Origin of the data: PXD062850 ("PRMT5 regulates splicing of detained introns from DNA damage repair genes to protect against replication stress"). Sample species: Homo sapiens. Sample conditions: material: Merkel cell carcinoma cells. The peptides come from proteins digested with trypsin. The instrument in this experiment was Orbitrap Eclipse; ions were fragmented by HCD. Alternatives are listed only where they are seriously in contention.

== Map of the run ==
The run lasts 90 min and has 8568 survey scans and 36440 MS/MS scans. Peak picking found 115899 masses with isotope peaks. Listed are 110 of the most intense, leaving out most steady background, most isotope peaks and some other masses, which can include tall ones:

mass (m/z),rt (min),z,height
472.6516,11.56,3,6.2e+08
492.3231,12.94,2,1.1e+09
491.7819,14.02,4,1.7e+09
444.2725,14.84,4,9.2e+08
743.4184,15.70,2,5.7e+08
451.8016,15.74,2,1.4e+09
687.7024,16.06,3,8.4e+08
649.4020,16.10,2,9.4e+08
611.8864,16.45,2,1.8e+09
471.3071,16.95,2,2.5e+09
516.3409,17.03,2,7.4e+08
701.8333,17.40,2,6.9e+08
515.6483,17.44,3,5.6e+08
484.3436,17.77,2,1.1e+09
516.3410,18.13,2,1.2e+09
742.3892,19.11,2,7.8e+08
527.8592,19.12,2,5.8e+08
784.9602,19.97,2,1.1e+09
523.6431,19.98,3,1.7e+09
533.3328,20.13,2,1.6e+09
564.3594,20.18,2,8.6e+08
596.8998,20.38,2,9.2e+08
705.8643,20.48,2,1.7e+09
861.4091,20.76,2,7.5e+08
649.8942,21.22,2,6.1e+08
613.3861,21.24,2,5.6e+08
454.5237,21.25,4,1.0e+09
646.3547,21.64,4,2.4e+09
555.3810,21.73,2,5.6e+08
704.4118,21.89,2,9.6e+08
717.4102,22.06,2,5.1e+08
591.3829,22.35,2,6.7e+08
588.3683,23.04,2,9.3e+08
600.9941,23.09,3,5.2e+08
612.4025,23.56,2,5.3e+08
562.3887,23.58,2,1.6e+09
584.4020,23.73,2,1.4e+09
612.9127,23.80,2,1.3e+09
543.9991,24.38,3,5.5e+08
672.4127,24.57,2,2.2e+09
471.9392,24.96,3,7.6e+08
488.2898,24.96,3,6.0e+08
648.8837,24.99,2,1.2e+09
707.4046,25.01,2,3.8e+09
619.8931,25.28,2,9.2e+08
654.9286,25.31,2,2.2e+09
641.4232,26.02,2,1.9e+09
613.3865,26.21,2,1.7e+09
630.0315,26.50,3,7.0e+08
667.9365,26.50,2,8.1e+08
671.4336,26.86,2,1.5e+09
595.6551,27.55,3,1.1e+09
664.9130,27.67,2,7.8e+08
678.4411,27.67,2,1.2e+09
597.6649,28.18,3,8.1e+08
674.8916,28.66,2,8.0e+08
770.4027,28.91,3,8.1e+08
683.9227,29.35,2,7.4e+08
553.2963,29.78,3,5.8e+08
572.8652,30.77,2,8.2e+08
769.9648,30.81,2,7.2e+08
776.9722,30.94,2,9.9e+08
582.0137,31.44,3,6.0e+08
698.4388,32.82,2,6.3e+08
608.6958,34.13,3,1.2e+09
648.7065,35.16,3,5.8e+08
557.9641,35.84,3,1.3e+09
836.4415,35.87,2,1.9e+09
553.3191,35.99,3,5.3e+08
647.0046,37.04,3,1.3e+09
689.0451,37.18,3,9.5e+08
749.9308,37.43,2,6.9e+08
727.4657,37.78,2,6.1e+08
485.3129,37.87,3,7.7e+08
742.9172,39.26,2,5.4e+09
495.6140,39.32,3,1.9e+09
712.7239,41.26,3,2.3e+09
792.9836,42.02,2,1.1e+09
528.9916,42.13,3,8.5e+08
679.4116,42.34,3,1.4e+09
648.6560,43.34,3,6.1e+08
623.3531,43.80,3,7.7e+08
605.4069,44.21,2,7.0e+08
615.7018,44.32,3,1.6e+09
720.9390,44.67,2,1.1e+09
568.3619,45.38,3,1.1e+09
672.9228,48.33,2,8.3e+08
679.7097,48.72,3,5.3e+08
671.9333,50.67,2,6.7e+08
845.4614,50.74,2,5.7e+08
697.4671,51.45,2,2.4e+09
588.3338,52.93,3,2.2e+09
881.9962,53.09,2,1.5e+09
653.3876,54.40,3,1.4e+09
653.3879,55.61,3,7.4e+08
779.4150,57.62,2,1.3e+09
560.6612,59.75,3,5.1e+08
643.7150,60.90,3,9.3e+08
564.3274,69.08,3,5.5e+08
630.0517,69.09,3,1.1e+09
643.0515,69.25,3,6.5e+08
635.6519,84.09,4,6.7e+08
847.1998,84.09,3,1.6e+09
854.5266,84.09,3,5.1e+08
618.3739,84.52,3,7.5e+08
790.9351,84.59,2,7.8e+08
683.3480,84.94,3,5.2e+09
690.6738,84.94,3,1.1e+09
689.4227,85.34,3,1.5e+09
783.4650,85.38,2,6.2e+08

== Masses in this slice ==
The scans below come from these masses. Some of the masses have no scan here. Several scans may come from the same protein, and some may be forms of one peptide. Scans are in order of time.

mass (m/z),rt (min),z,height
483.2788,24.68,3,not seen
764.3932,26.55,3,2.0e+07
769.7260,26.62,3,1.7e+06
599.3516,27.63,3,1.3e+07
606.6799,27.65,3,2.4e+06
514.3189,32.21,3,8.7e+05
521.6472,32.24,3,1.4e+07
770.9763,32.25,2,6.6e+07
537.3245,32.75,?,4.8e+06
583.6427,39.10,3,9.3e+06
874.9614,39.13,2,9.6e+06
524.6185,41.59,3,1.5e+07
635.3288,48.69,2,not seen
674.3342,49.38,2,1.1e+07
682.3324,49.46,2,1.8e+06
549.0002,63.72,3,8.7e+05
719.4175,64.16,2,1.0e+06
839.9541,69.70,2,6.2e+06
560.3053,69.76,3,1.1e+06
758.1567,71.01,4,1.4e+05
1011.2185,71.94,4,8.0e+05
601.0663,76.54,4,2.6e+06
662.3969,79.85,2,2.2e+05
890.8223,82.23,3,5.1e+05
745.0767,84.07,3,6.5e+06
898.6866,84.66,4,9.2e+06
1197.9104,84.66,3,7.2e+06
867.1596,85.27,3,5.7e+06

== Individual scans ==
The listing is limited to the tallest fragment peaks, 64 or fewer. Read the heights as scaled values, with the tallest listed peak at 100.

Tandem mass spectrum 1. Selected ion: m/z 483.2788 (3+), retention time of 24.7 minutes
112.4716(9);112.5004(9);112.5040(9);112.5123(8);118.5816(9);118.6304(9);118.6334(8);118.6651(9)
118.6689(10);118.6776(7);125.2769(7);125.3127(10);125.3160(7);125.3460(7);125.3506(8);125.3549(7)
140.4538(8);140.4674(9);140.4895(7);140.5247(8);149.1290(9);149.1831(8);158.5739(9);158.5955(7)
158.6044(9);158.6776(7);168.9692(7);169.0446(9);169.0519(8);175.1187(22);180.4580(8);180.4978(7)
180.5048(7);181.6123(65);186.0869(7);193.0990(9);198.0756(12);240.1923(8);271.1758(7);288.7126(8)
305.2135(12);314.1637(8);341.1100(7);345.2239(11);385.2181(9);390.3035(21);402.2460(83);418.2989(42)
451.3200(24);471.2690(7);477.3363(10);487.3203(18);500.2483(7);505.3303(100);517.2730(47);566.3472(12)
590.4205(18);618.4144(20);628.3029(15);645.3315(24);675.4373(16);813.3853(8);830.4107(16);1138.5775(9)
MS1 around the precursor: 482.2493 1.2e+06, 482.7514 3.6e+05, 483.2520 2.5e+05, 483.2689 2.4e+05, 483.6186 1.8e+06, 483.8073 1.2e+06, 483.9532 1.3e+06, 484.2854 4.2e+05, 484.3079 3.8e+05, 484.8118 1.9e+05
Rank 1: [TMTpro]-LSIGQQN[Deamidated]GGLR - very high, 99%
Protein: Protein NPAT (NPAT, Q14207)
Annotation: {"b2": 505.3303, "y4": 402.2460, "y5": 517.2730, "b1": 418.2989, "y6": 645.3315, "y1": 175.1187, "a1": 390.3035, "b3": 618.4144, "a3": 590.4205, "b2-H2O": 487.3203, "b4": 675.4373, "y8": 830.4107, "y6-NH3": 628.3029, "intact tag": 305.2135, "y3": 345.2239, "a2": 477.3363, "y4-NH3": 385.2181, "y8-NH3": 813.3853, "GQ internal": 186.0869, "y2-NH3": 271.1758, "y5-NH3": 500.2483}

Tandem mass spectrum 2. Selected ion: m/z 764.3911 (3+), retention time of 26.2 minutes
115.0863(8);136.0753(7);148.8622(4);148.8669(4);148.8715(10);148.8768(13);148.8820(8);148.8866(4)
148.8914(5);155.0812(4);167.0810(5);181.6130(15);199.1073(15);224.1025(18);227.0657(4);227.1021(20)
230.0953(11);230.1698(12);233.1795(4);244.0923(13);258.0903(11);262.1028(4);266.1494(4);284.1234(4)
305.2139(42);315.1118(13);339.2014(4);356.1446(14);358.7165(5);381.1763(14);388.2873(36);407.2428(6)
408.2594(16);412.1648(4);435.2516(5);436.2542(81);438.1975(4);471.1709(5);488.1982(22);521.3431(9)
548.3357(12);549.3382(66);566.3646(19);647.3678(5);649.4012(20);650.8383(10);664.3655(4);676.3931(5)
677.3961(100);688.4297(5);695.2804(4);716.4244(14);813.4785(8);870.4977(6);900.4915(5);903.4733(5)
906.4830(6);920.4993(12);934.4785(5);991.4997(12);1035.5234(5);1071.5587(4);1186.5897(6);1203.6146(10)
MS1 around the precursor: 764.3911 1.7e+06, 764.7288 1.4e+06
Rank 1: [TMTpro]-MLQPC[Carbamidomethyl]GPPADK[TMTpro]PEEN - very high, 99%
Protein: Splicing factor 3B subunit 5 (SF3B5, Q9BWJ5)
Annotation: {"b3": 677.3961, "b1": 436.2542, "b2": 549.3382, "intact tag": 305.2139, "y4": 488.1982, "PE internal": 227.1021, "a3": 649.4012, "a1": 408.2594, "PE-CO internal": 199.1073, "PADK[TMTpro] internal": 716.4244, "PPAD internal": 381.1763, "PEE internal": 356.1446, "PC[Carbamidomethyl]G internal": 315.1118, "y2-H2O": 244.0923, "b6": 991.4997, "DK[TMTpro] internal": 548.3357, "y5": 920.4993, "PC[Carbamidomethyl] internal": 258.0903, "PC[Carbamidomethyl]-CO internal": 230.0953, "y8": 1203.6146, "y9++": 650.8383, "a2": 521.3431, "PPADK[TMTpro] internal": 813.4785, "y8-NH3": 1186.5897, "a5": 906.4830, "y4-NH3": 471.1709, "b5": 934.4785, "y5-NH3": 903.4733, "y6": 1035.5234, "PAD internal": 284.1234, "y2": 262.1028, "PPA internal": 266.1494, "LQP internal": 339.2014, "PC[Carbamidomethyl]GP internal": 412.1648, "GP internal": 155.0812}

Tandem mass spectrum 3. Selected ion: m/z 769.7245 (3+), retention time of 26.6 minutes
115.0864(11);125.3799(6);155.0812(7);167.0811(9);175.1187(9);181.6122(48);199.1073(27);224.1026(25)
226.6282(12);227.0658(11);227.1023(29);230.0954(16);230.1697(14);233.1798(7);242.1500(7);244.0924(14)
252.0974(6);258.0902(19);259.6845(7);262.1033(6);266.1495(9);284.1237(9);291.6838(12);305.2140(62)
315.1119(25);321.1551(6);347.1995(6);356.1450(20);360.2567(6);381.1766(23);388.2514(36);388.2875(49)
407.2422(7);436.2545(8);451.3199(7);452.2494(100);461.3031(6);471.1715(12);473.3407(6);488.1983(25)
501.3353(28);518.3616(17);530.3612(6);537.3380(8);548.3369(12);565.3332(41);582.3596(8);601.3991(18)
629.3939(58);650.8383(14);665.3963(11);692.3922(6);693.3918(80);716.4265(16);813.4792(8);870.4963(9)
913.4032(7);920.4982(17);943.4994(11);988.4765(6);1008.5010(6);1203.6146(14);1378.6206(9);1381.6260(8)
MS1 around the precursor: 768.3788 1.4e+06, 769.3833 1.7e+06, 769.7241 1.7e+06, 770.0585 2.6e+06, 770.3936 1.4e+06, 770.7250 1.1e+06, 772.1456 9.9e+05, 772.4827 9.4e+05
Compared with scan 2, this peptide measures about 16.00 Da heavier. Shared peaks include that scan's y2, y4, y5, y8 and y9++. Shifted by that mass: scan 2's b1 to 452.2494, b2 to 565.3332, b3 to 693.3918.
Rank 1: [TMTpro]-M[Oxidation]LQPC[Carbamidomethyl]GPPADK[TMTpro]PEEN - very high, 99%
Protein: Splicing factor 3B subunit 5 (SF3B5, Q9BWJ5)
Annotation: {"b1": 452.2494, "b3": 693.3918, "intact tag": 305.2140, "b3-CH4SO": 629.3939, "b2": 565.3332, "b2-CH4SO": 501.3353, "y4": 488.1983, "PC[Carbamidomethyl]G internal": 315.1119, "PPAD internal": 381.1766, "PEE internal": 356.1450, "y5": 920.4982, "PADK[TMTpro] internal": 716.4265, "y9++": 650.8383, "y8": 1203.6146, "y2-H2O": 244.0924, "y4-NH3": 471.1715, "a3": 665.3963, "b6-CH4SO": 943.4994, "PAD internal": 284.1237, "PPA internal": 266.1495, "a2": 537.3380, "PPADK[TMTpro] internal": 813.4792, "y2": 262.1033}

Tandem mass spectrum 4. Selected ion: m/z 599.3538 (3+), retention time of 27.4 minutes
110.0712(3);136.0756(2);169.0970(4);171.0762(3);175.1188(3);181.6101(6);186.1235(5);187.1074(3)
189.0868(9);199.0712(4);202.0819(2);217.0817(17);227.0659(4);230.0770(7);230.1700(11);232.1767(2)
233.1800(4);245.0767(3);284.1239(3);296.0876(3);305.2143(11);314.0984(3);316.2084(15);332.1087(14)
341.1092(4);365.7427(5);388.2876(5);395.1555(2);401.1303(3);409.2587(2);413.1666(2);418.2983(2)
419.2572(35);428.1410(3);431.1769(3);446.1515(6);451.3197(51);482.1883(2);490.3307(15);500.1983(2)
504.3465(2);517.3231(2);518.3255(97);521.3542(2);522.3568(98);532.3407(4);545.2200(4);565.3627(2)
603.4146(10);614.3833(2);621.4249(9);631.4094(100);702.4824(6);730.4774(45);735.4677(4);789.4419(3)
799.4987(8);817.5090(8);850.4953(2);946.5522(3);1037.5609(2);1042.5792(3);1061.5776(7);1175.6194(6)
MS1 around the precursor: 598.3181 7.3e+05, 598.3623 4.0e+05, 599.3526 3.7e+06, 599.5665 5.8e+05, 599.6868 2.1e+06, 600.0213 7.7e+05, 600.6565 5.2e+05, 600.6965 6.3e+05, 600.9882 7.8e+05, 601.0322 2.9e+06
Rank 1: [TMTpro]-NVLVSEDNVAK[TMTpro] - very high, 99%
Protein: Tyrosine-protein kinase CSK (CSK, P41240)
Annotation: {"b3": 631.4094, "y2": 522.3568, "b2": 518.3255, "y1": 451.3197, "b4": 730.4774, "b1": 419.2572, "SE internal": 217.0817, "a2": 490.3307, "SED internal": 332.1087, "intact tag": 305.2143, "a3": 603.4146, "SE-CO internal": 189.0868, "y3": 621.4249, "b5": 817.5090, "b5-H2O": 799.4987, "b7": 1061.5776, "DN internal": 230.0770, "SEDN internal": 446.1515, "a4": 702.4824, "b8": 1175.6194, "VS-H2O internal": 169.0970, "ED-H2O internal": 227.0659, "SE-H2O internal": 199.0712, "y4": 735.4677, "SED-H2O internal": 314.0984, "b6": 946.5522, "VSED internal": 431.1769, "VS internal": 187.1074, "ED internal": 245.0767, "DN-CO internal": 202.0819, "y5": 850.4953, "b3-NH3": 614.3833, "y2-H2O": 504.3465}

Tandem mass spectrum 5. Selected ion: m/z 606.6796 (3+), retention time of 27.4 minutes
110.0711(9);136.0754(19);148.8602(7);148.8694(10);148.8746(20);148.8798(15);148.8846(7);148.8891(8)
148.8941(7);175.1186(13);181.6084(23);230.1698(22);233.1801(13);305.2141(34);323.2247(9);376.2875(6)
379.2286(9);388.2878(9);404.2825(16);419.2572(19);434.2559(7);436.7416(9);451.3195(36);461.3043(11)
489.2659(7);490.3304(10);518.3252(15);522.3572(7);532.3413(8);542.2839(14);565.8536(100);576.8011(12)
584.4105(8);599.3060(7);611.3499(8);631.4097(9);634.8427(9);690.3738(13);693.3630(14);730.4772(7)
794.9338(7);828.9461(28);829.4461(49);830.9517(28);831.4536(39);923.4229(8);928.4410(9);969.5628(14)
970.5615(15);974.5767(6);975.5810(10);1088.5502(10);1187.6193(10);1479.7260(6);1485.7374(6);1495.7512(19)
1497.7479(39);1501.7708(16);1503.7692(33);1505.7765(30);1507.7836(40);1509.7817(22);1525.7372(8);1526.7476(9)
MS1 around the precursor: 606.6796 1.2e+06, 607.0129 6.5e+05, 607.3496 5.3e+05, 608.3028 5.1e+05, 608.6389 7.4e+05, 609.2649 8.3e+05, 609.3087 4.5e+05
Rank 1: [TMTpro]-NVLVSEDNVAK[TMTpro] with a sodium ion in place of a proton (+21.982 Da) (unlocalised) - low, 40%
Protein: Tyrosine-protein kinase CSK (CSK, P41240), if the peptide is right
Annotation: {"y1": 451.3195, "intact tag": 305.2141, "b1": 419.2572, "b2": 518.3252, "y8": 1187.6193, "y7": 1088.5502, "a2": 490.3304, "y5++": 436.7416, "b3": 631.4097, "y2": 522.3572, "b4": 730.4772}

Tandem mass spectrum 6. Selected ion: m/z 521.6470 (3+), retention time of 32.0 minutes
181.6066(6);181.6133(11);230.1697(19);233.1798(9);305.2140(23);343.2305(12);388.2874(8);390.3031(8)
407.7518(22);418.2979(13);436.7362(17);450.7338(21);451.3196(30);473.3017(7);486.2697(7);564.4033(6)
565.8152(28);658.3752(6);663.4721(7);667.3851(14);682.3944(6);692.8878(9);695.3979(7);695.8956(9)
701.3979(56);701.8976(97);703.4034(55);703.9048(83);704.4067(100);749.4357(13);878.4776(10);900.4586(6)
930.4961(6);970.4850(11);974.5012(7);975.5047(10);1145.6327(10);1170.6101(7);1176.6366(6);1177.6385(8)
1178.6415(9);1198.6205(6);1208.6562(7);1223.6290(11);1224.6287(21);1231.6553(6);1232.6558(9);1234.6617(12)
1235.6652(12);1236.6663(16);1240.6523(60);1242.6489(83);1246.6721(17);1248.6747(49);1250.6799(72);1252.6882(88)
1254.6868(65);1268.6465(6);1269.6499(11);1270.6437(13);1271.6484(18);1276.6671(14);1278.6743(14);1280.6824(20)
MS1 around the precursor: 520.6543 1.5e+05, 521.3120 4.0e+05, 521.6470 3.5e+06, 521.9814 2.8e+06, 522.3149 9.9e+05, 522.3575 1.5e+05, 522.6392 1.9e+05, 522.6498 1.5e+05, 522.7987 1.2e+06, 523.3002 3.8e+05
Rank 1: [TMTpro]-LTTEEVIK[TMTpro] + a sodium ion in place of a proton (+21.982 Da) (site open) - low, 40%
Protein: Protein phosphatase 1G (PPM1G, O15355), if the peptide is right
Annotation: {"y1": 451.3196, "intact tag": 305.2140, "y4++": 407.7518, "b1": 418.2979, "b4": 749.4357, "y7": 1145.6327, "a1": 390.3031, "y3": 663.4721, "y2": 564.4033, "b5": 900.4586}

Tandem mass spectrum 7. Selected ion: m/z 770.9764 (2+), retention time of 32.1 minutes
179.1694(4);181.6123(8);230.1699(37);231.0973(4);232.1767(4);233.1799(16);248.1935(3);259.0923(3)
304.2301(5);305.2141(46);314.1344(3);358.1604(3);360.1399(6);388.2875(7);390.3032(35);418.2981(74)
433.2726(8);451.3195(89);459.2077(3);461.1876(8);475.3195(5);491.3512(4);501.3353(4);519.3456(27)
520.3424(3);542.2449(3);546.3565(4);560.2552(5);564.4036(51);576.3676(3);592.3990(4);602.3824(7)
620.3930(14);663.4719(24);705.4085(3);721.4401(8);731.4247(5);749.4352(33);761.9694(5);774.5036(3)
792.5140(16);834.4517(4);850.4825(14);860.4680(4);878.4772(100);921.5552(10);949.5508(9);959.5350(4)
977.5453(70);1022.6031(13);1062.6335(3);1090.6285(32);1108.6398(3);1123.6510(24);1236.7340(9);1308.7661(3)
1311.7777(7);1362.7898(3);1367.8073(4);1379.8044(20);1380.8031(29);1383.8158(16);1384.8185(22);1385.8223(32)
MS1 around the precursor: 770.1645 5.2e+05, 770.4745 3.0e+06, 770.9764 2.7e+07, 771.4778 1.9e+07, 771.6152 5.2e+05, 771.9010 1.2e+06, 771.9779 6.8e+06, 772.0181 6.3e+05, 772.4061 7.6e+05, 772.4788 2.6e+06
Rank 1: [TMTpro]-LTTEEVIK[TMTpro] - very high, 99%
Protein: Protein phosphatase 1G (PPM1G, O15355)
Annotation: {"b5": 878.4772, "y1": 451.3195, "b1": 418.2981, "b6": 977.5453, "y2": 564.4036, "intact tag": 305.2141, "a1": 390.3032, "b4": 749.4352, "b7": 1090.6285, "b2": 519.3456, "y3": 663.4719, "y7": 1123.6510, "y4": 792.5140, "b3": 620.3930, "a5": 850.4825, "y6": 1022.6031, "y5": 921.5552, "a6": 949.5508, "TTEE internal": 461.1876, "a4": 721.4401, "b3-H2O": 602.3824, "TEE internal": 360.1399, "prec-H2O++": 761.9694, "b4-H2O": 731.4247, "a3": 592.3990, "b6-H2O": 959.5350, "b5-H2O": 860.4680, "TE internal": 231.0973, "a2": 491.3512, "b2-H2O": 501.3353, "TEEV internal": 459.2077, "y4-H2O": 774.5036, "a7": 1062.6335, "EE internal": 259.0923, "EEV internal": 358.1604}

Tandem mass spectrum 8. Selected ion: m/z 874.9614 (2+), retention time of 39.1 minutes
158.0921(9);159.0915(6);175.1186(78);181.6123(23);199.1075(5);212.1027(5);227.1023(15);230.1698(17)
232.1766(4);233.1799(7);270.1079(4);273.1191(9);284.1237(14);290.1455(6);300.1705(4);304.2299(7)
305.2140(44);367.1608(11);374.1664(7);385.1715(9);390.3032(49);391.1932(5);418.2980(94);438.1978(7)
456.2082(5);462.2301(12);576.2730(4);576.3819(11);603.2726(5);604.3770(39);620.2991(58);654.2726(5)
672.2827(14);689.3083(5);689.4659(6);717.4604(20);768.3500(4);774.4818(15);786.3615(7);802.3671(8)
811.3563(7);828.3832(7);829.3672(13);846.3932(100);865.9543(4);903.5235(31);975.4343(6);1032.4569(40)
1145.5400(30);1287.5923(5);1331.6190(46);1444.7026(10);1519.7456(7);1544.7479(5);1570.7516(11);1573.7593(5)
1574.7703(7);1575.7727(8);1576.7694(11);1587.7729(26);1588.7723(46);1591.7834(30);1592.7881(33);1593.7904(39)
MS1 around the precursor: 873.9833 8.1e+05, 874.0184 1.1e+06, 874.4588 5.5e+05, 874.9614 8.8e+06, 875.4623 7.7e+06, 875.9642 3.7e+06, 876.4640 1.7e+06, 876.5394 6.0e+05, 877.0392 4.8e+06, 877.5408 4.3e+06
Rank 1: [TMTpro]-LWLGEPEGTATDR - very high, 99%
Protein: Peroxisomal targeting signal 1 receptor (PEX5, P50542)
Annotation: {"y8": 846.3932, "b1": 418.2980, "y1": 175.1186, "y6": 620.2991, "a1": 390.3032, "y12": 1331.6190, "intact tag": 305.2140, "y10": 1032.4569, "b2": 604.3770, "b5": 903.5235, "y11": 1145.5400, "b3": 717.4604, "EP internal": 227.1023, "b4": 774.4818, "GEP internal": 284.1237, "y8-NH3": 829.3672, "y4": 462.2301, "a2": 576.3819, "y2-NH3": 273.1191, "PEGT internal": 385.1715, "y1-NH3": 158.0921, "y3-NH3": 374.1664, "y8-H2O": 828.3832, "y9": 975.4343, "W immonium": 159.0915, "y2": 290.1455, "a3": 689.4659, "y6-NH3": 603.2726, "PEGTA internal": 456.2082, "EP-CO internal": 199.1075, "y3": 391.1932, "WL internal": 300.1705, "prec-H2O++": 865.9543}

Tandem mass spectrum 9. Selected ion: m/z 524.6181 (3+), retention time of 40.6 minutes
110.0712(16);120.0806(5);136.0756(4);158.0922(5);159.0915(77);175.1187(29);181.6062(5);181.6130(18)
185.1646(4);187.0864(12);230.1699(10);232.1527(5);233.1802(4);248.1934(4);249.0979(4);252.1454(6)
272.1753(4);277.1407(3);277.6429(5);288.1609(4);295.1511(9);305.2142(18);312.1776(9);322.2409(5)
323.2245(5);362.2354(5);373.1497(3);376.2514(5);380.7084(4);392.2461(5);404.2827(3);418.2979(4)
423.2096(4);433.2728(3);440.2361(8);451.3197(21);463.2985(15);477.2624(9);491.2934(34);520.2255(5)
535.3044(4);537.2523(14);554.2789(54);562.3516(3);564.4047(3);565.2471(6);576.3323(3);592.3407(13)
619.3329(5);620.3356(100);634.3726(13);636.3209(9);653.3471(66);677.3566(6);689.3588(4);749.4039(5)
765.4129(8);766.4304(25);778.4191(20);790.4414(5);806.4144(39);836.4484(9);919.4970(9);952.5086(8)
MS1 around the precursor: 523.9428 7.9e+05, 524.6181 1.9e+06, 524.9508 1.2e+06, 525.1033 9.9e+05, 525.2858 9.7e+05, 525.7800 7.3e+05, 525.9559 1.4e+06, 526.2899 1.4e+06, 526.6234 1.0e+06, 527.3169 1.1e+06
Rank 1: [TMTpro]-WEWLVNQHR - very high, 99%
Protein: Splicing factor 3B subunit 5 (SF3B5, Q9BWJ5)
Annotation: {"b2": 620.3356, "W immonium": 159.0915, "y5": 653.3471, "y4": 554.2789, "b3": 806.4144, "b1": 491.2934, "y1": 175.1187, "y6": 766.4304, "a3": 778.4191, "intact tag": 305.2142, "H immonium": 110.0712, "a1": 463.2985, "y4-NH3": 537.2523, "a2": 592.3407, "y2-NH3": 295.1511, "b4": 919.4970, "y5-NH3": 636.3209, "y2": 312.1776, "y7": 952.5086, "y3": 440.2361, "y1-NH3": 158.0922, "y6-NH3": 749.4039, "y4++": 277.6429, "y3-NH3": 423.2096}

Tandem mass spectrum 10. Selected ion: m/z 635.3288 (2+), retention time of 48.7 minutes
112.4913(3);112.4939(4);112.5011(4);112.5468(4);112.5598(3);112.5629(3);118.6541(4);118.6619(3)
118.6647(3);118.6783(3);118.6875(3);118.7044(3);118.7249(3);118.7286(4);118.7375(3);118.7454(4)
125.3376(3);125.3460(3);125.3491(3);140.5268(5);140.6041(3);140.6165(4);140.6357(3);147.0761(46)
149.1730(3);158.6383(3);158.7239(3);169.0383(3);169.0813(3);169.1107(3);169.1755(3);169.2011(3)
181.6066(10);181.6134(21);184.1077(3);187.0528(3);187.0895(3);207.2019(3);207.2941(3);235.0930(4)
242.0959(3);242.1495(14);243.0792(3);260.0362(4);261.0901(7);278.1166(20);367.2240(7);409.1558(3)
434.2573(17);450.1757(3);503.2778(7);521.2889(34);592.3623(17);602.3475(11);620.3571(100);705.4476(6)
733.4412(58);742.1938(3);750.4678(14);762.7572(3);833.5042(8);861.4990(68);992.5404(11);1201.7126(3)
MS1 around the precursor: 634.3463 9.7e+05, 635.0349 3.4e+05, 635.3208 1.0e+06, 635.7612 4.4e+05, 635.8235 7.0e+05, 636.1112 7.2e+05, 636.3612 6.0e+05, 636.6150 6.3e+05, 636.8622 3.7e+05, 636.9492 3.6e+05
Rank 1: [TMTpro]-ESVLQMMQ - very high, 99%
Protein: Lon protease homolog, mitochondrial (LONP1, P36776)
Annotation: {"b3": 620.3571, "b5": 861.4990, "b4": 733.4412, "y1": 147.0761, "b2": 521.2889, "y2": 278.1166, "a3": 592.3623, "b1": 434.2573, "LQ internal": 242.1495, "b3-H2O": 602.3475, "b6": 992.5404, "a5": 833.5042, "y2-NH3": 261.0901, "b2-H2O": 503.2778, "a4": 705.4476, "y3": 409.1558}

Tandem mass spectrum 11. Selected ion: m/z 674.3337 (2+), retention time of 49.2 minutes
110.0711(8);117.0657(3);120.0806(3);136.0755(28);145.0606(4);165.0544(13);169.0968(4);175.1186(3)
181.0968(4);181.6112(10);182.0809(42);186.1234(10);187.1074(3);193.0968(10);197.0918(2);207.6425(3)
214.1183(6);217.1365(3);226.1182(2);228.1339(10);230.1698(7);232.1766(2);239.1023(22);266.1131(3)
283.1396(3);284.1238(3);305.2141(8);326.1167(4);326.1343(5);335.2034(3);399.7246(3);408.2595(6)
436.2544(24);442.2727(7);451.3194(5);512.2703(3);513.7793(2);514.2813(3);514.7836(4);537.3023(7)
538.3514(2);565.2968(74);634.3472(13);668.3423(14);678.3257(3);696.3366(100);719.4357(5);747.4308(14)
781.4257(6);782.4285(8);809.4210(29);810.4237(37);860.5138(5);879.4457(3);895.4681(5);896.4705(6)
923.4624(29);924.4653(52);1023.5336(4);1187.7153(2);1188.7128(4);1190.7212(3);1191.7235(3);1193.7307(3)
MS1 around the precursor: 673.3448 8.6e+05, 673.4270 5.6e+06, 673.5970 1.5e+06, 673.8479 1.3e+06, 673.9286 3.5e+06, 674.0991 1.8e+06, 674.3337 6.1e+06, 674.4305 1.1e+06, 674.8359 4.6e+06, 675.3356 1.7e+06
Rank 1: [TMTpro]-MEMINVSGY - very high, 99%
Protein: Lon protease homolog, mitochondrial (LONP1, P36776)
Annotation: {"b3": 696.3366, "b2": 565.2968, "y1": 182.0809, "b4": 809.4210, "b5": 923.4624, "Y immonium": 136.0755, "b1": 436.2544, "y2": 239.1023, "a3": 668.3423, "IN internal": 228.1339, "NV-CO internal": 186.1234, "intact tag": 305.2141, "a2": 537.3023, "a1": 408.2595, "a4": 781.4257, "NV internal": 214.1183, "y3": 326.1343, "a5": 895.4681, "SG internal": 145.0606, "VS-H2O internal": 169.0968, "SG-CO internal": 117.0657, "VS internal": 187.1074, "b3-H2O": 678.3257}

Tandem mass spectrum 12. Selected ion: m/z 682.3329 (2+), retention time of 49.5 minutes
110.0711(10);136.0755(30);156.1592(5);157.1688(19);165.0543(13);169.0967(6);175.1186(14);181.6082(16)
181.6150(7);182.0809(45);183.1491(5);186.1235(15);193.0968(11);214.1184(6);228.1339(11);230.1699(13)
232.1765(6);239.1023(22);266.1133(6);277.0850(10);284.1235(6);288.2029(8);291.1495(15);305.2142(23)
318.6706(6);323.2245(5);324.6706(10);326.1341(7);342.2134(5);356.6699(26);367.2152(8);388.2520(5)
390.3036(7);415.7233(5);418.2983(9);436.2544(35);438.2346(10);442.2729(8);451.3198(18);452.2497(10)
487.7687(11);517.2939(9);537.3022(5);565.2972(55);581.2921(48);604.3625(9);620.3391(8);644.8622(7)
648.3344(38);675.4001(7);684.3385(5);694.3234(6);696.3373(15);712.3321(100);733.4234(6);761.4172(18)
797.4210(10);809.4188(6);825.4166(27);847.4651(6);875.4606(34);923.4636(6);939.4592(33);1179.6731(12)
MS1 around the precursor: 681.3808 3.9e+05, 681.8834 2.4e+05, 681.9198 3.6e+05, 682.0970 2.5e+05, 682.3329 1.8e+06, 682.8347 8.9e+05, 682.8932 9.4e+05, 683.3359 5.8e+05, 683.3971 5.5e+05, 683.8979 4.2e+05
Compared with scan 11, this peptide measures about 16.00 Da heavier. Recurring here: that scan's b1, b2, y1, y2 and y3. Shifted by that mass: that scan's b3 to 712.3321, b4 to 825.4166, b5 to 939.4592.
Rank 1: [TMTpro]-MEM[Oxidation]INVSGY - moderate, 65% or [TMTpro]-M[Oxidation]EMINVSGY - very low, 35%
Protein: Lon protease homolog, mitochondrial (LONP1, P36776)
Annotation, assuming the first: {"b3": 712.3321, "b2": 565.2972, "y1": 182.0809, "b3-CH4SO": 648.3344, "b1": 436.2544, "b5-CH4SO": 875.4606, "b5": 939.4592, "Y immonium": 136.0755, "b4": 825.4166, "intact tag": 305.2142, "y2": 239.1023, "b4-CH4SO": 761.4172, "a4": 797.4210, "y3": 326.1341, "b3-H2O": 694.3234, "a3": 684.3385, "a2": 537.3022}

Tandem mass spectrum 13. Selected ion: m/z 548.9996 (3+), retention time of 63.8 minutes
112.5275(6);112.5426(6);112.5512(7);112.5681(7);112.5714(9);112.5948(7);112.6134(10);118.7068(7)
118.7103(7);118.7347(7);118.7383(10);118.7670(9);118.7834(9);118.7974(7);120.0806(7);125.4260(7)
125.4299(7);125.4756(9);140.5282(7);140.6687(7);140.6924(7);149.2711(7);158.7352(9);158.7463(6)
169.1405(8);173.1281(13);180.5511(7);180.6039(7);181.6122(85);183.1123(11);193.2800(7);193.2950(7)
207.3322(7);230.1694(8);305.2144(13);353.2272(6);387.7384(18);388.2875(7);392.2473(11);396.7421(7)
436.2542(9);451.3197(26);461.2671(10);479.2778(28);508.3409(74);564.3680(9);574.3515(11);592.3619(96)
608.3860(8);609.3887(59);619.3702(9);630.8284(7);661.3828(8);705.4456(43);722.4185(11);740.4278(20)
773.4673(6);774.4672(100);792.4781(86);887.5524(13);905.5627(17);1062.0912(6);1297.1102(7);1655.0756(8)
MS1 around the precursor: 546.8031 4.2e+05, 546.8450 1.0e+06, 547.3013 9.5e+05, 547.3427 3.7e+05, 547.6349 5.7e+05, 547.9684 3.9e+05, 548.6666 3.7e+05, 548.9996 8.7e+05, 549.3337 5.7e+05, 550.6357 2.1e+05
Rank 1: [TMTpro]-SSLLSLMTGK[TMTpro] - very high, 99%
Protein: Rab11 family-interacting protein 1 (RAB11FIP1, Q6WKZ4)
Annotation: {"b5-H2O": 774.4672, "b3": 592.3619, "b5": 792.4781, "y2": 508.3409, "y3": 609.3887, "b4": 705.4456, "b2": 479.2778, "y1": 451.3197, "y4": 740.4278, "b6": 905.5627, "intact tag": 305.2144, "b6-H2O": 887.5524, "b3-H2O": 574.3515, "y4-H2O": 722.4185, "b1": 392.2473, "b2-H2O": 461.2671, "a3": 564.3680}

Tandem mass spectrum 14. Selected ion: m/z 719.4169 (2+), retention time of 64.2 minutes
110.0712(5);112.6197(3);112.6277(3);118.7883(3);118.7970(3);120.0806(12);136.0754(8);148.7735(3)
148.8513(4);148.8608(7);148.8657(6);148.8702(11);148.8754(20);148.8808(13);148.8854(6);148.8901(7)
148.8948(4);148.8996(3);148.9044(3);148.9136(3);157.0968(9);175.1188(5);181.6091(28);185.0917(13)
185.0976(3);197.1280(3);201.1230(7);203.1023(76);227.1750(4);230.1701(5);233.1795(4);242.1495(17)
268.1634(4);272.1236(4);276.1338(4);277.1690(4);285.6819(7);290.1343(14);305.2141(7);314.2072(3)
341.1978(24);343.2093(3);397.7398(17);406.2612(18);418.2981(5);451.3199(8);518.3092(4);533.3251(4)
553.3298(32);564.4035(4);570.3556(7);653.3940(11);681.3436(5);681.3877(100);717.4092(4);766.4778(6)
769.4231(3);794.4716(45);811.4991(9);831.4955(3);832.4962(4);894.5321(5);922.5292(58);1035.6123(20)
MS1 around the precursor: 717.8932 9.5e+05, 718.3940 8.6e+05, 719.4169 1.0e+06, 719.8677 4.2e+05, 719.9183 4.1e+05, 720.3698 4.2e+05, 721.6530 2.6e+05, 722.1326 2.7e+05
Rank 1: [TMTpro]-TFQLQLLSPS - very high, 99%
Protein: AP-1 complex subunit gamma-1 (AP1G1, O43747)
Annotation: {"b3": 681.3877, "y2": 203.1023, "b5": 922.5292, "b4": 794.4716, "b2": 553.3298, "b6": 1035.6123, "b1": 406.2612, "QL internal": 242.1495, "y3": 290.1343, "y2-H2O": 185.0917, "F immonium": 120.0806, "a3": 653.3940, "intact tag": 305.2141, "LS internal": 201.1230, "a4": 766.4778, "a5": 894.5321, "FQ internal": 276.1338, "y3-H2O": 272.1236, "LL internal": 227.1750, "LLS internal": 314.2072}

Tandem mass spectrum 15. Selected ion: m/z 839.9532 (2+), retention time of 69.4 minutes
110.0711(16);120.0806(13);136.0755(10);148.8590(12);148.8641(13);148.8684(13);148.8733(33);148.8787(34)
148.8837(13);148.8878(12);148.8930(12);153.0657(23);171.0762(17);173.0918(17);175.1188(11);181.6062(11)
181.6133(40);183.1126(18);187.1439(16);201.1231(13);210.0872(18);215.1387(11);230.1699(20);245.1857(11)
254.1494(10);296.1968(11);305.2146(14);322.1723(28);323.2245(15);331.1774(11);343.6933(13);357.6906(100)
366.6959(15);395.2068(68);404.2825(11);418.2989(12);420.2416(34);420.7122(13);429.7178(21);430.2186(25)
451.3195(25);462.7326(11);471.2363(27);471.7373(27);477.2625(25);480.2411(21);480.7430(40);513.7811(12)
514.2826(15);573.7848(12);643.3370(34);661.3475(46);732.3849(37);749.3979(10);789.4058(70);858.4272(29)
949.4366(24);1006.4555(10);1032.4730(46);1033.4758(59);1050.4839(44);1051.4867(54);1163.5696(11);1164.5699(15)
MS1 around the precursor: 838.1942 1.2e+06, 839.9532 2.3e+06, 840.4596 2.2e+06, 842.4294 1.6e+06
Rank 1: [TMTpro]-DGPSAGC[Carbamidomethyl]TIVTALL - very high, 99%
Protein: Lon protease homolog, mitochondrial (LONP1, P36776)
Annotation: {"b6": 789.4058, "b8-H2O isotope": 1033.4758, "b8 isotope": 1051.4867, "b4": 661.3475, "b8-H2O": 1032.4730, "b8": 1050.4839, "b5": 732.3849, "b4-H2O": 643.3370, "b1": 420.2416, "b2": 477.2625, "b7": 949.4366, "b9 isotope": 1164.5699, "intact tag": 305.2146, "y2": 245.1857, "b9": 1163.5696}

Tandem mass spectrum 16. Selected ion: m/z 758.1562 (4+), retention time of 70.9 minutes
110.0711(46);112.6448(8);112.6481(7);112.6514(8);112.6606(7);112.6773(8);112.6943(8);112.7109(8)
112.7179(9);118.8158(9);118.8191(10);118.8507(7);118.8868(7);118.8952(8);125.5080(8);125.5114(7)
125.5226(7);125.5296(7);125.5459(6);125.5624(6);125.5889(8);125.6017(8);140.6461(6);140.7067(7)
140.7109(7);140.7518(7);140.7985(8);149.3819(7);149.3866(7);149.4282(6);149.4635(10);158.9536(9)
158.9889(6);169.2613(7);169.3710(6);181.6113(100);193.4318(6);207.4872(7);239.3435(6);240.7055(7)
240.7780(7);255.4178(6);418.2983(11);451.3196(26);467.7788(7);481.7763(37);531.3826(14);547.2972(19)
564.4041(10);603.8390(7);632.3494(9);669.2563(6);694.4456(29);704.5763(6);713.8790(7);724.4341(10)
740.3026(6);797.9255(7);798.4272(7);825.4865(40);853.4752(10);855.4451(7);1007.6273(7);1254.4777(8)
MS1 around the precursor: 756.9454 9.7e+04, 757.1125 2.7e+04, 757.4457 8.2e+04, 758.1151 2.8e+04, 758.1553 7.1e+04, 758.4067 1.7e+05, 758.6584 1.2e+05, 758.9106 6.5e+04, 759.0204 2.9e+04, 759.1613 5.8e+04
Rank 1: [TMTpro]-LLYMHMLGYPAHFGQLEC[Carbamidomethyl]LK[TMTpro] - very high, 99%
Protein: AP-1 complex subunit gamma-1 (AP1G1, O43747)
Annotation: {"H immonium": 110.0711, "b4": 825.4865, "b5++": 481.7763, "b3": 694.4456, "y1": 451.3196, "b6++": 547.2972, "b2": 531.3826, "b1": 418.2983, "y4": 853.4752, "y3": 724.4341, "y2": 564.4041, "b8++": 632.3494, "b11++ isotope": 798.4272, "b7++": 603.8390, "b11++": 797.9255, "b9++": 713.8790}

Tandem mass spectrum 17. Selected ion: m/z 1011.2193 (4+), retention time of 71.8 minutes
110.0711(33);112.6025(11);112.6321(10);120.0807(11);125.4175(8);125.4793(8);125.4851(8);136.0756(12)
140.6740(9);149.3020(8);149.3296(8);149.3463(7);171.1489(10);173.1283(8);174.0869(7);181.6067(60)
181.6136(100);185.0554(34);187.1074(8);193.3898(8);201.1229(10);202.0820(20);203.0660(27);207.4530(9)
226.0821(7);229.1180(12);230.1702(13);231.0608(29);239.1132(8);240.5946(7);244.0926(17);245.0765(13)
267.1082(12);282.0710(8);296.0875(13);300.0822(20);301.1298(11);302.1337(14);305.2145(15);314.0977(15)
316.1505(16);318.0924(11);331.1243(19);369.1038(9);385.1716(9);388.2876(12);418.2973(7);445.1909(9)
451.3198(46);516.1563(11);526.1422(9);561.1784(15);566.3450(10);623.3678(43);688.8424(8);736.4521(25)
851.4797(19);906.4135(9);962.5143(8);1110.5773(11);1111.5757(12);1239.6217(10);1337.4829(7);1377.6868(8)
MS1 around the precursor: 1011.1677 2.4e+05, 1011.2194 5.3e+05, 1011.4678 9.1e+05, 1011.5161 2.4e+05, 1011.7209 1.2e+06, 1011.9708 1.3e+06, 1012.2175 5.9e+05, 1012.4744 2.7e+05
Rank 1: DDSNESDVVESLDEIYHTGTFAQIHEMQDLGDK[TMTpro] - high, 90%
Protein: Lon protease homolog, mitochondrial (LONP1, P36776)
Annotation: {"y1": 451.3198, "y3": 623.3678, "H immonium": 110.0711, "b2": 231.0608, "a2": 203.0660, "y4": 736.4521, "b3-H2O": 300.0822, "SNE internal": 331.1243, "y5": 851.4797, "VES internal": 316.1505, "b5": 561.1784, "intact tag": 305.2145, "SDV internal": 302.1337, "y7 isotope": 1111.5757, "Y immonium": 136.0756, "F immonium": 120.0807, "y7": 1110.5773, "b3": 318.0924, "y8": 1239.6217, "y2": 566.3450, "ESLD internal": 445.1909, "y9++": 688.8424, "y6-NH3": 962.5143}

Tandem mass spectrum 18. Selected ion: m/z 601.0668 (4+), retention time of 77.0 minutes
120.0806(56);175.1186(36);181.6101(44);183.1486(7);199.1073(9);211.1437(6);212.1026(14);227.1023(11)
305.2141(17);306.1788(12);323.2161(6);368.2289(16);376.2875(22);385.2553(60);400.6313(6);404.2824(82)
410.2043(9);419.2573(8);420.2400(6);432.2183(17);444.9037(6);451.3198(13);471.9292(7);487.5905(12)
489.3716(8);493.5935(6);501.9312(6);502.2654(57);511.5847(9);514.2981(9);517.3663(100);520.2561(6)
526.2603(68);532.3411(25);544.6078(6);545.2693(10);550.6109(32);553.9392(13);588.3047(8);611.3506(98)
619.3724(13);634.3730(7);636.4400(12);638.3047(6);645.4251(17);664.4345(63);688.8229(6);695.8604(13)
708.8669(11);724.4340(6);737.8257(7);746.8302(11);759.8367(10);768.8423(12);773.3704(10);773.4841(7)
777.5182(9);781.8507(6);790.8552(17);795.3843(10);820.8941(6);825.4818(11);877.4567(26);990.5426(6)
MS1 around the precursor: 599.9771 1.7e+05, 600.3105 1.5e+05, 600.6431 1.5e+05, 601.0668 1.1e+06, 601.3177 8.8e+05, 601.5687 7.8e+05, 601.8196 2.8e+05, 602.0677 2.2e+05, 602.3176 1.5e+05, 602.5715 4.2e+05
Rank 1: [TMTpro]-VLFIC[Carbamidomethyl]TANVTDTIPEPLR plus a calcium ion in place of two protons (+37.947 Da), site not determined - high, 90%
Protein: Lon protease homolog, mitochondrial (LONP1, P36776)
Annotation: {"b2": 517.3663, "y5": 611.3506, "b1": 404.2824, "b3": 664.4345, "y3": 385.2553, "F immonium": 120.0806, "y1": 175.1186, "a1": 376.2875, "intact tag": 305.2141, "y3-NH3": 368.2289, "a3": 636.4400, "y5++": 306.1788, "y7": 825.4818, "PE internal": 227.1023, "y4": 514.2981, "PE-CO internal": 199.1073, "b4": 777.5182, "a2": 489.3716, "IP-CO internal": 183.1486, "y6": 724.4340, "IP internal": 211.1437}

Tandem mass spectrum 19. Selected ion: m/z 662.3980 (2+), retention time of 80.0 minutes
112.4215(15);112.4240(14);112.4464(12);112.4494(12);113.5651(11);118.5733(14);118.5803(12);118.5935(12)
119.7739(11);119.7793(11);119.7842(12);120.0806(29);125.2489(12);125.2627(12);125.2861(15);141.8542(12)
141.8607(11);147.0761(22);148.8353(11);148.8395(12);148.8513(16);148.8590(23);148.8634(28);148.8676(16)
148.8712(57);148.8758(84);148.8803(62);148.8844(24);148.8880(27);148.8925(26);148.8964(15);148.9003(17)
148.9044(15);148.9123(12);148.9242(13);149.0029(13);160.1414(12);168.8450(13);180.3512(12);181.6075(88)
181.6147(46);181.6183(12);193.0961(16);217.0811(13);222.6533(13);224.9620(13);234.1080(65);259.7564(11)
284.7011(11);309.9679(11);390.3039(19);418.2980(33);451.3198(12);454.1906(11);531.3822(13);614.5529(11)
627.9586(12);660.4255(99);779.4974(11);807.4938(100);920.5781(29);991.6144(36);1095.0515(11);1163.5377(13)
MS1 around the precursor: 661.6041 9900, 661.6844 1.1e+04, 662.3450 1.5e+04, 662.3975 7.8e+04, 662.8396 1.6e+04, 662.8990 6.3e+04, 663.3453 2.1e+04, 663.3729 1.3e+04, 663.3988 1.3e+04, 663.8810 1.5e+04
Rank 1: [TMTpro]-ILEFIAVSQ - very high, 99%
Protein: Lon protease homolog, mitochondrial (LONP1, P36776)
Annotation: {"b4": 807.4938, "b3": 660.4255, "y2": 234.1080, "b6": 991.6144, "b1": 418.2980, "F immonium": 120.0806, "b5": 920.5781, "y1": 147.0761, "a1": 390.3039, "y2-NH3": 217.0811, "b2": 531.3822, "a4": 779.4974}

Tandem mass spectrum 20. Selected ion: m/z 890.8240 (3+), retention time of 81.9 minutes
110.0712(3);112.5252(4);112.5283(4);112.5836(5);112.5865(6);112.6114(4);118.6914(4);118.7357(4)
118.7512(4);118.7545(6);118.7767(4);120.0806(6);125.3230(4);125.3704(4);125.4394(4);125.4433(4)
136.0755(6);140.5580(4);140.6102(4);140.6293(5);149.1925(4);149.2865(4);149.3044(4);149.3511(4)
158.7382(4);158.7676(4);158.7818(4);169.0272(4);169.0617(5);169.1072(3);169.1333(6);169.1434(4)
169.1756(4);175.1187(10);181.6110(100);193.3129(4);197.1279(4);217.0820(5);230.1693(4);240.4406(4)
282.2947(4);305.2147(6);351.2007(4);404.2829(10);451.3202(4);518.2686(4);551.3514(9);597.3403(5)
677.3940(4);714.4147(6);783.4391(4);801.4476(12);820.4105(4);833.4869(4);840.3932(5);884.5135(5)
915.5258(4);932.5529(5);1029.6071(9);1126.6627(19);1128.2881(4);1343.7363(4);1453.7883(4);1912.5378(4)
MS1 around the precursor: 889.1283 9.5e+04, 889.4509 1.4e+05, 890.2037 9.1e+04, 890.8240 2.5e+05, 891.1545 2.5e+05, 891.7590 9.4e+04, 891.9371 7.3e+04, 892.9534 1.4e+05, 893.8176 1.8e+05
Rank 1: [TMTpro]-VFYSITGQGADTPPVGVFIIER - high, 90%
Protein: Cadherin-1 (CDH1, P12830)
Annotation: {"y10": 1126.6627, "b4": 801.4476, "b1": 404.2829, "y1": 175.1187, "y9": 1029.6071, "b2": 551.3514, "intact tag": 305.2147, "F immonium": 120.0806, "b3": 714.4147, "Y immonium": 136.0755, "y8": 932.5529, "PPVGVF internal": 597.3403, "b4-H2O": 783.4391, "y5": 677.3940, "y7": 833.4869, "y8-NH3": 915.5258, "PPVG internal": 351.2007}

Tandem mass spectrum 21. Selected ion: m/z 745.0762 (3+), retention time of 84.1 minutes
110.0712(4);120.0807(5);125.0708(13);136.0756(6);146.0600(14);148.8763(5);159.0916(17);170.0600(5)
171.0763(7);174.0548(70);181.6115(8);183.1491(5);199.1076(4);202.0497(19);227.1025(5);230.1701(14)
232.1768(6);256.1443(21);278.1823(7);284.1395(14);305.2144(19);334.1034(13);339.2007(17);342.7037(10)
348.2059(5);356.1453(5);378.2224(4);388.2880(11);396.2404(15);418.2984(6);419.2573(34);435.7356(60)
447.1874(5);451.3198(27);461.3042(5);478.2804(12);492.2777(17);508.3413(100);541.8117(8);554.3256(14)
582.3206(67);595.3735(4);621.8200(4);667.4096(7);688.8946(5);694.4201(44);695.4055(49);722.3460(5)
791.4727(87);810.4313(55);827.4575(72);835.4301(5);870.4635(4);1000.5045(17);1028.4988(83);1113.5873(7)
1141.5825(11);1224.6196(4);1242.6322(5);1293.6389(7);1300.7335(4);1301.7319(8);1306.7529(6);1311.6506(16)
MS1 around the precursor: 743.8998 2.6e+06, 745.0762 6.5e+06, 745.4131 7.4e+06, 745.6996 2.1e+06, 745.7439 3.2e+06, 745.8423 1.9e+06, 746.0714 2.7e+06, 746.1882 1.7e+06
Rank 1: [TMTpro]-NYLDW[Dioxidation]LTSIPWGK[TMTpro] - high, 90%
Protein: Lon protease homolog, mitochondrial (LONP1, P36776)
Annotation: {"y2": 508.3413, "y4": 791.4727, "b5": 1028.4988, "b2": 582.3206, "b4": 810.4313, "b3": 695.4055, "y3": 694.4201, "b1": 419.2573, "y1": 451.3198, "PW-CO internal": 256.1443, "intact tag": 305.2144, "y3-NH3++": 339.2007, "W immonium": 159.0916, "a5": 1000.5045, "b8-H2O": 1311.6506, "y4++": 396.2404, "a2": 554.3256, "PW internal": 284.1395, "DW[Dioxidation] internal": 334.1034, "b6": 1141.5825, "a3": 667.4096, "a6": 1113.5873, "Y immonium": 136.0756, "LDW[Dioxidation] internal": 447.1874, "b7": 1242.6322, "b7-H2O": 1224.6196}

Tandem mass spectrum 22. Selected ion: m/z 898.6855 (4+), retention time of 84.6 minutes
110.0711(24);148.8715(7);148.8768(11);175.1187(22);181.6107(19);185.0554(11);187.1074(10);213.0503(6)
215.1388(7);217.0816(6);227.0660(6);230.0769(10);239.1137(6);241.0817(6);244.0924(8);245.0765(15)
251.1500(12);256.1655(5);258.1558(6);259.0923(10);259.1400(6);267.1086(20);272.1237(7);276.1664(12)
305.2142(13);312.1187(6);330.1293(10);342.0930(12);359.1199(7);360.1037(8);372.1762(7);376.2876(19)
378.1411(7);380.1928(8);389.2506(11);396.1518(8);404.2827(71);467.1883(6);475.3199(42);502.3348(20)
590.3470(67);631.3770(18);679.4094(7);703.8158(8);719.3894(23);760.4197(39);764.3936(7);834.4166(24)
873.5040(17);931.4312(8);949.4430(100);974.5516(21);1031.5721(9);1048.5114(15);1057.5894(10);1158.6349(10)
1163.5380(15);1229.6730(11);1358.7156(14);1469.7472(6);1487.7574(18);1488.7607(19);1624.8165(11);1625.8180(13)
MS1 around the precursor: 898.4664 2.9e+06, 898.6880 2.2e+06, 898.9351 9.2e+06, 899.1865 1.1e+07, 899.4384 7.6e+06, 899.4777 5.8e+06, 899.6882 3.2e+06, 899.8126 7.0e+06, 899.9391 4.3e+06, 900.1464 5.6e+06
Rank 1: [TMTpro]-VADEDDVDNEEAALLHEEATM[Oxidation]TIEELLTR - very high, 99%
Protein: Protein phosphatase 1G (PPM1G, O15355)
Annotation: {"b6": 949.4430, "b1": 404.2827, "b3": 590.3470, "b2": 475.3199, "y6": 760.4197, "H immonium": 110.0711, "b5": 834.4166, "b4": 719.3894, "y1": 175.1187, "y8": 974.5516, "HE internal": 267.1086, "y4": 502.3348, "y13-CH4SO isotope": 1488.7607, "a1": 376.2876, "y13-CH4SO": 1487.7574, "y5": 631.3770, "y7": 873.5040, "b7": 1048.5114, "DE internal": 245.0765, "b8": 1163.5380, "y12-CH4SO": 1358.7156, "intact tag": 305.2142, "y14-CH4SO isotope": 1625.8180, "LH internal": 251.1500, "DED-H2O internal": 342.0930, "y2": 276.1664, "y11-CH4SO": 1229.6730, "y3": 389.2506, "y14-CH4SO": 1624.8165, "EE internal": 259.0923, "y9-CH4SO": 1057.5894, "DDV internal": 330.1293, "y10-CH4SO": 1158.6349, "DN internal": 230.0769, "LHE internal": 380.1928, "NE internal": 244.0924, "b6-H2O": 931.4312, "HEE internal": 396.1518, "DED internal": 360.1037, "EAA internal": 272.1237, "IEE internal": 372.1762, "HEE-H2O internal": 378.1411, "TI internal": 215.1388, "DNE internal": 359.1199, "DE-H2O internal": 227.0660, "HE-CO internal": 239.1137, "y2-NH3": 259.1400, "y2-H2O": 258.1558, "DE-CO internal": 217.0816, "HEEA internal": 467.1883, "EE-H2O internal": 241.0817, "AAL internal": 256.1655}

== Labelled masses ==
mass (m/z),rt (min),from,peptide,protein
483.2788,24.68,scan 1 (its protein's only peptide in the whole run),[TMTpro]-LSIGQQN[Deamidated]GGLR,NPAT (rests on one peptide)
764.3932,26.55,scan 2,[TMTpro]-MLQPC[Carbamidomethyl]GPPADK[TMTpro]PEEN,SF3B5
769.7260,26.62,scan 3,[TMTpro]-M[Oxidation]LQPC[Carbamidomethyl]GPPADK[TMTpro]PEEN,SF3B5
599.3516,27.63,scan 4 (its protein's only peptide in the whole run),[TMTpro]-NVLVSEDNVAK[TMTpro],CSK (rests on one peptide)
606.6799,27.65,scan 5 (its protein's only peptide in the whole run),"[TMTpro]-NVLVSEDNVAK[TMTpro] and a sodium ion in place of a proton (+21.982 Da), position not fixed by the fragments (only a guess)","CSK, if the peptide is right (rests on one peptide)"
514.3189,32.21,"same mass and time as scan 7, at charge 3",[TMTpro]-LTTEEVIK[TMTpro],PPM1G
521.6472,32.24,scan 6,"[TMTpro]-LTTEEVIK[TMTpro], carrying a sodium ion in place of a proton (+21.982 Da) at an undetermined site (only a guess)","PPM1G, if the peptide is right"
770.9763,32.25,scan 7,[TMTpro]-LTTEEVIK[TMTpro],PPM1G
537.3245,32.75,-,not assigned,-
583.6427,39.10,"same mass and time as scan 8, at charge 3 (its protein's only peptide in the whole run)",[TMTpro]-LWLGEPEGTATDR,PEX5 (rests on one peptide)
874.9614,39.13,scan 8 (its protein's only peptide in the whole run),[TMTpro]-LWLGEPEGTATDR,PEX5 (rests on one peptide)
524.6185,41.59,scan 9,[TMTpro]-WEWLVNQHR,SF3B5
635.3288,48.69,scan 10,[TMTpro]-ESVLQMMQ,LONP1
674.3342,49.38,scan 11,[TMTpro]-MEMINVSGY,LONP1
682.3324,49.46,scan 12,[TMTpro]-MEM[Oxidation]INVSGY (site uncertain),LONP1
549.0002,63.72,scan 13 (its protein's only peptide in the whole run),[TMTpro]-SSLLSLMTGK[TMTpro],RAB11FIP1 (rests on one peptide)
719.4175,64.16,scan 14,[TMTpro]-TFQLQLLSPS,AP1G1
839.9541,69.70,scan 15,[TMTpro]-DGPSAGC[Carbamidomethyl]TIVTALL,LONP1
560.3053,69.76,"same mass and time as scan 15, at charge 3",[TMTpro]-DGPSAGC[Carbamidomethyl]TIVTALL,LONP1
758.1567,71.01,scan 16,[TMTpro]-LLYMHMLGYPAHFGQLEC[Carbamidomethyl]LK[TMTpro],AP1G1
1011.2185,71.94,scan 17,DDSNESDVVESLDEIYHTGTFAQIHEMQDLGDK[TMTpro],LONP1
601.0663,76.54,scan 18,[TMTpro]-VLFIC[Carbamidomethyl]TANVTDTIPEPLR + a calcium ion in place of two protons (+37.947 Da) (site open),LONP1
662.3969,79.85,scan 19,[TMTpro]-ILEFIAVSQ,LONP1
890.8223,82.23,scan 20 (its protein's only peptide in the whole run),[TMTpro]-VFYSITGQGADTPPVGVFIIER,CDH1 (rests on one peptide)
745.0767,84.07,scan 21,[TMTpro]-NYLDW[Dioxidation]LTSIPWGK[TMTpro],LONP1
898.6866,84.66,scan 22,[TMTpro]-VADEDDVDNEEAALLHEEATM[Oxidation]TIEELLTR,PPM1G
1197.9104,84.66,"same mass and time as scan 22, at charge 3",[TMTpro]-VADEDDVDNEEAALLHEEATM[Oxidation]TIEELLTR,PPM1G
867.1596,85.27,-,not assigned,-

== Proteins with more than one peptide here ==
- Scans 2, 3 and 9: 2 peptides of Splicing factor 3B subunit 5 (SF3B5, Q9BWJ5). These scans cover residues 29-37 and 72-86 of its 86 residues.
- Scans 7 and 22: 2 peptides of Protein phosphatase 1G (PPM1G, O15355). These scans cover residues 105-112 and 131-159 of its 546 residues. Scan 6 may belong here too.
- Scans 10, 11, 12, 15, 17, 18, 19 and 21: 7 peptides of Lon protease homolog, mitochondrial (LONP1, P36776). These scans cover residues 171-203, 312-319, 460-472, 501-509, 633-650, 653-661 and 852-865 of its 959 residues.
- Scans 14 and 16: 2 peptides of AP-1 complex subunit gamma-1 (AP1G1, O43747). These scans cover residues 53-72 and 757-766 of its 822 residues.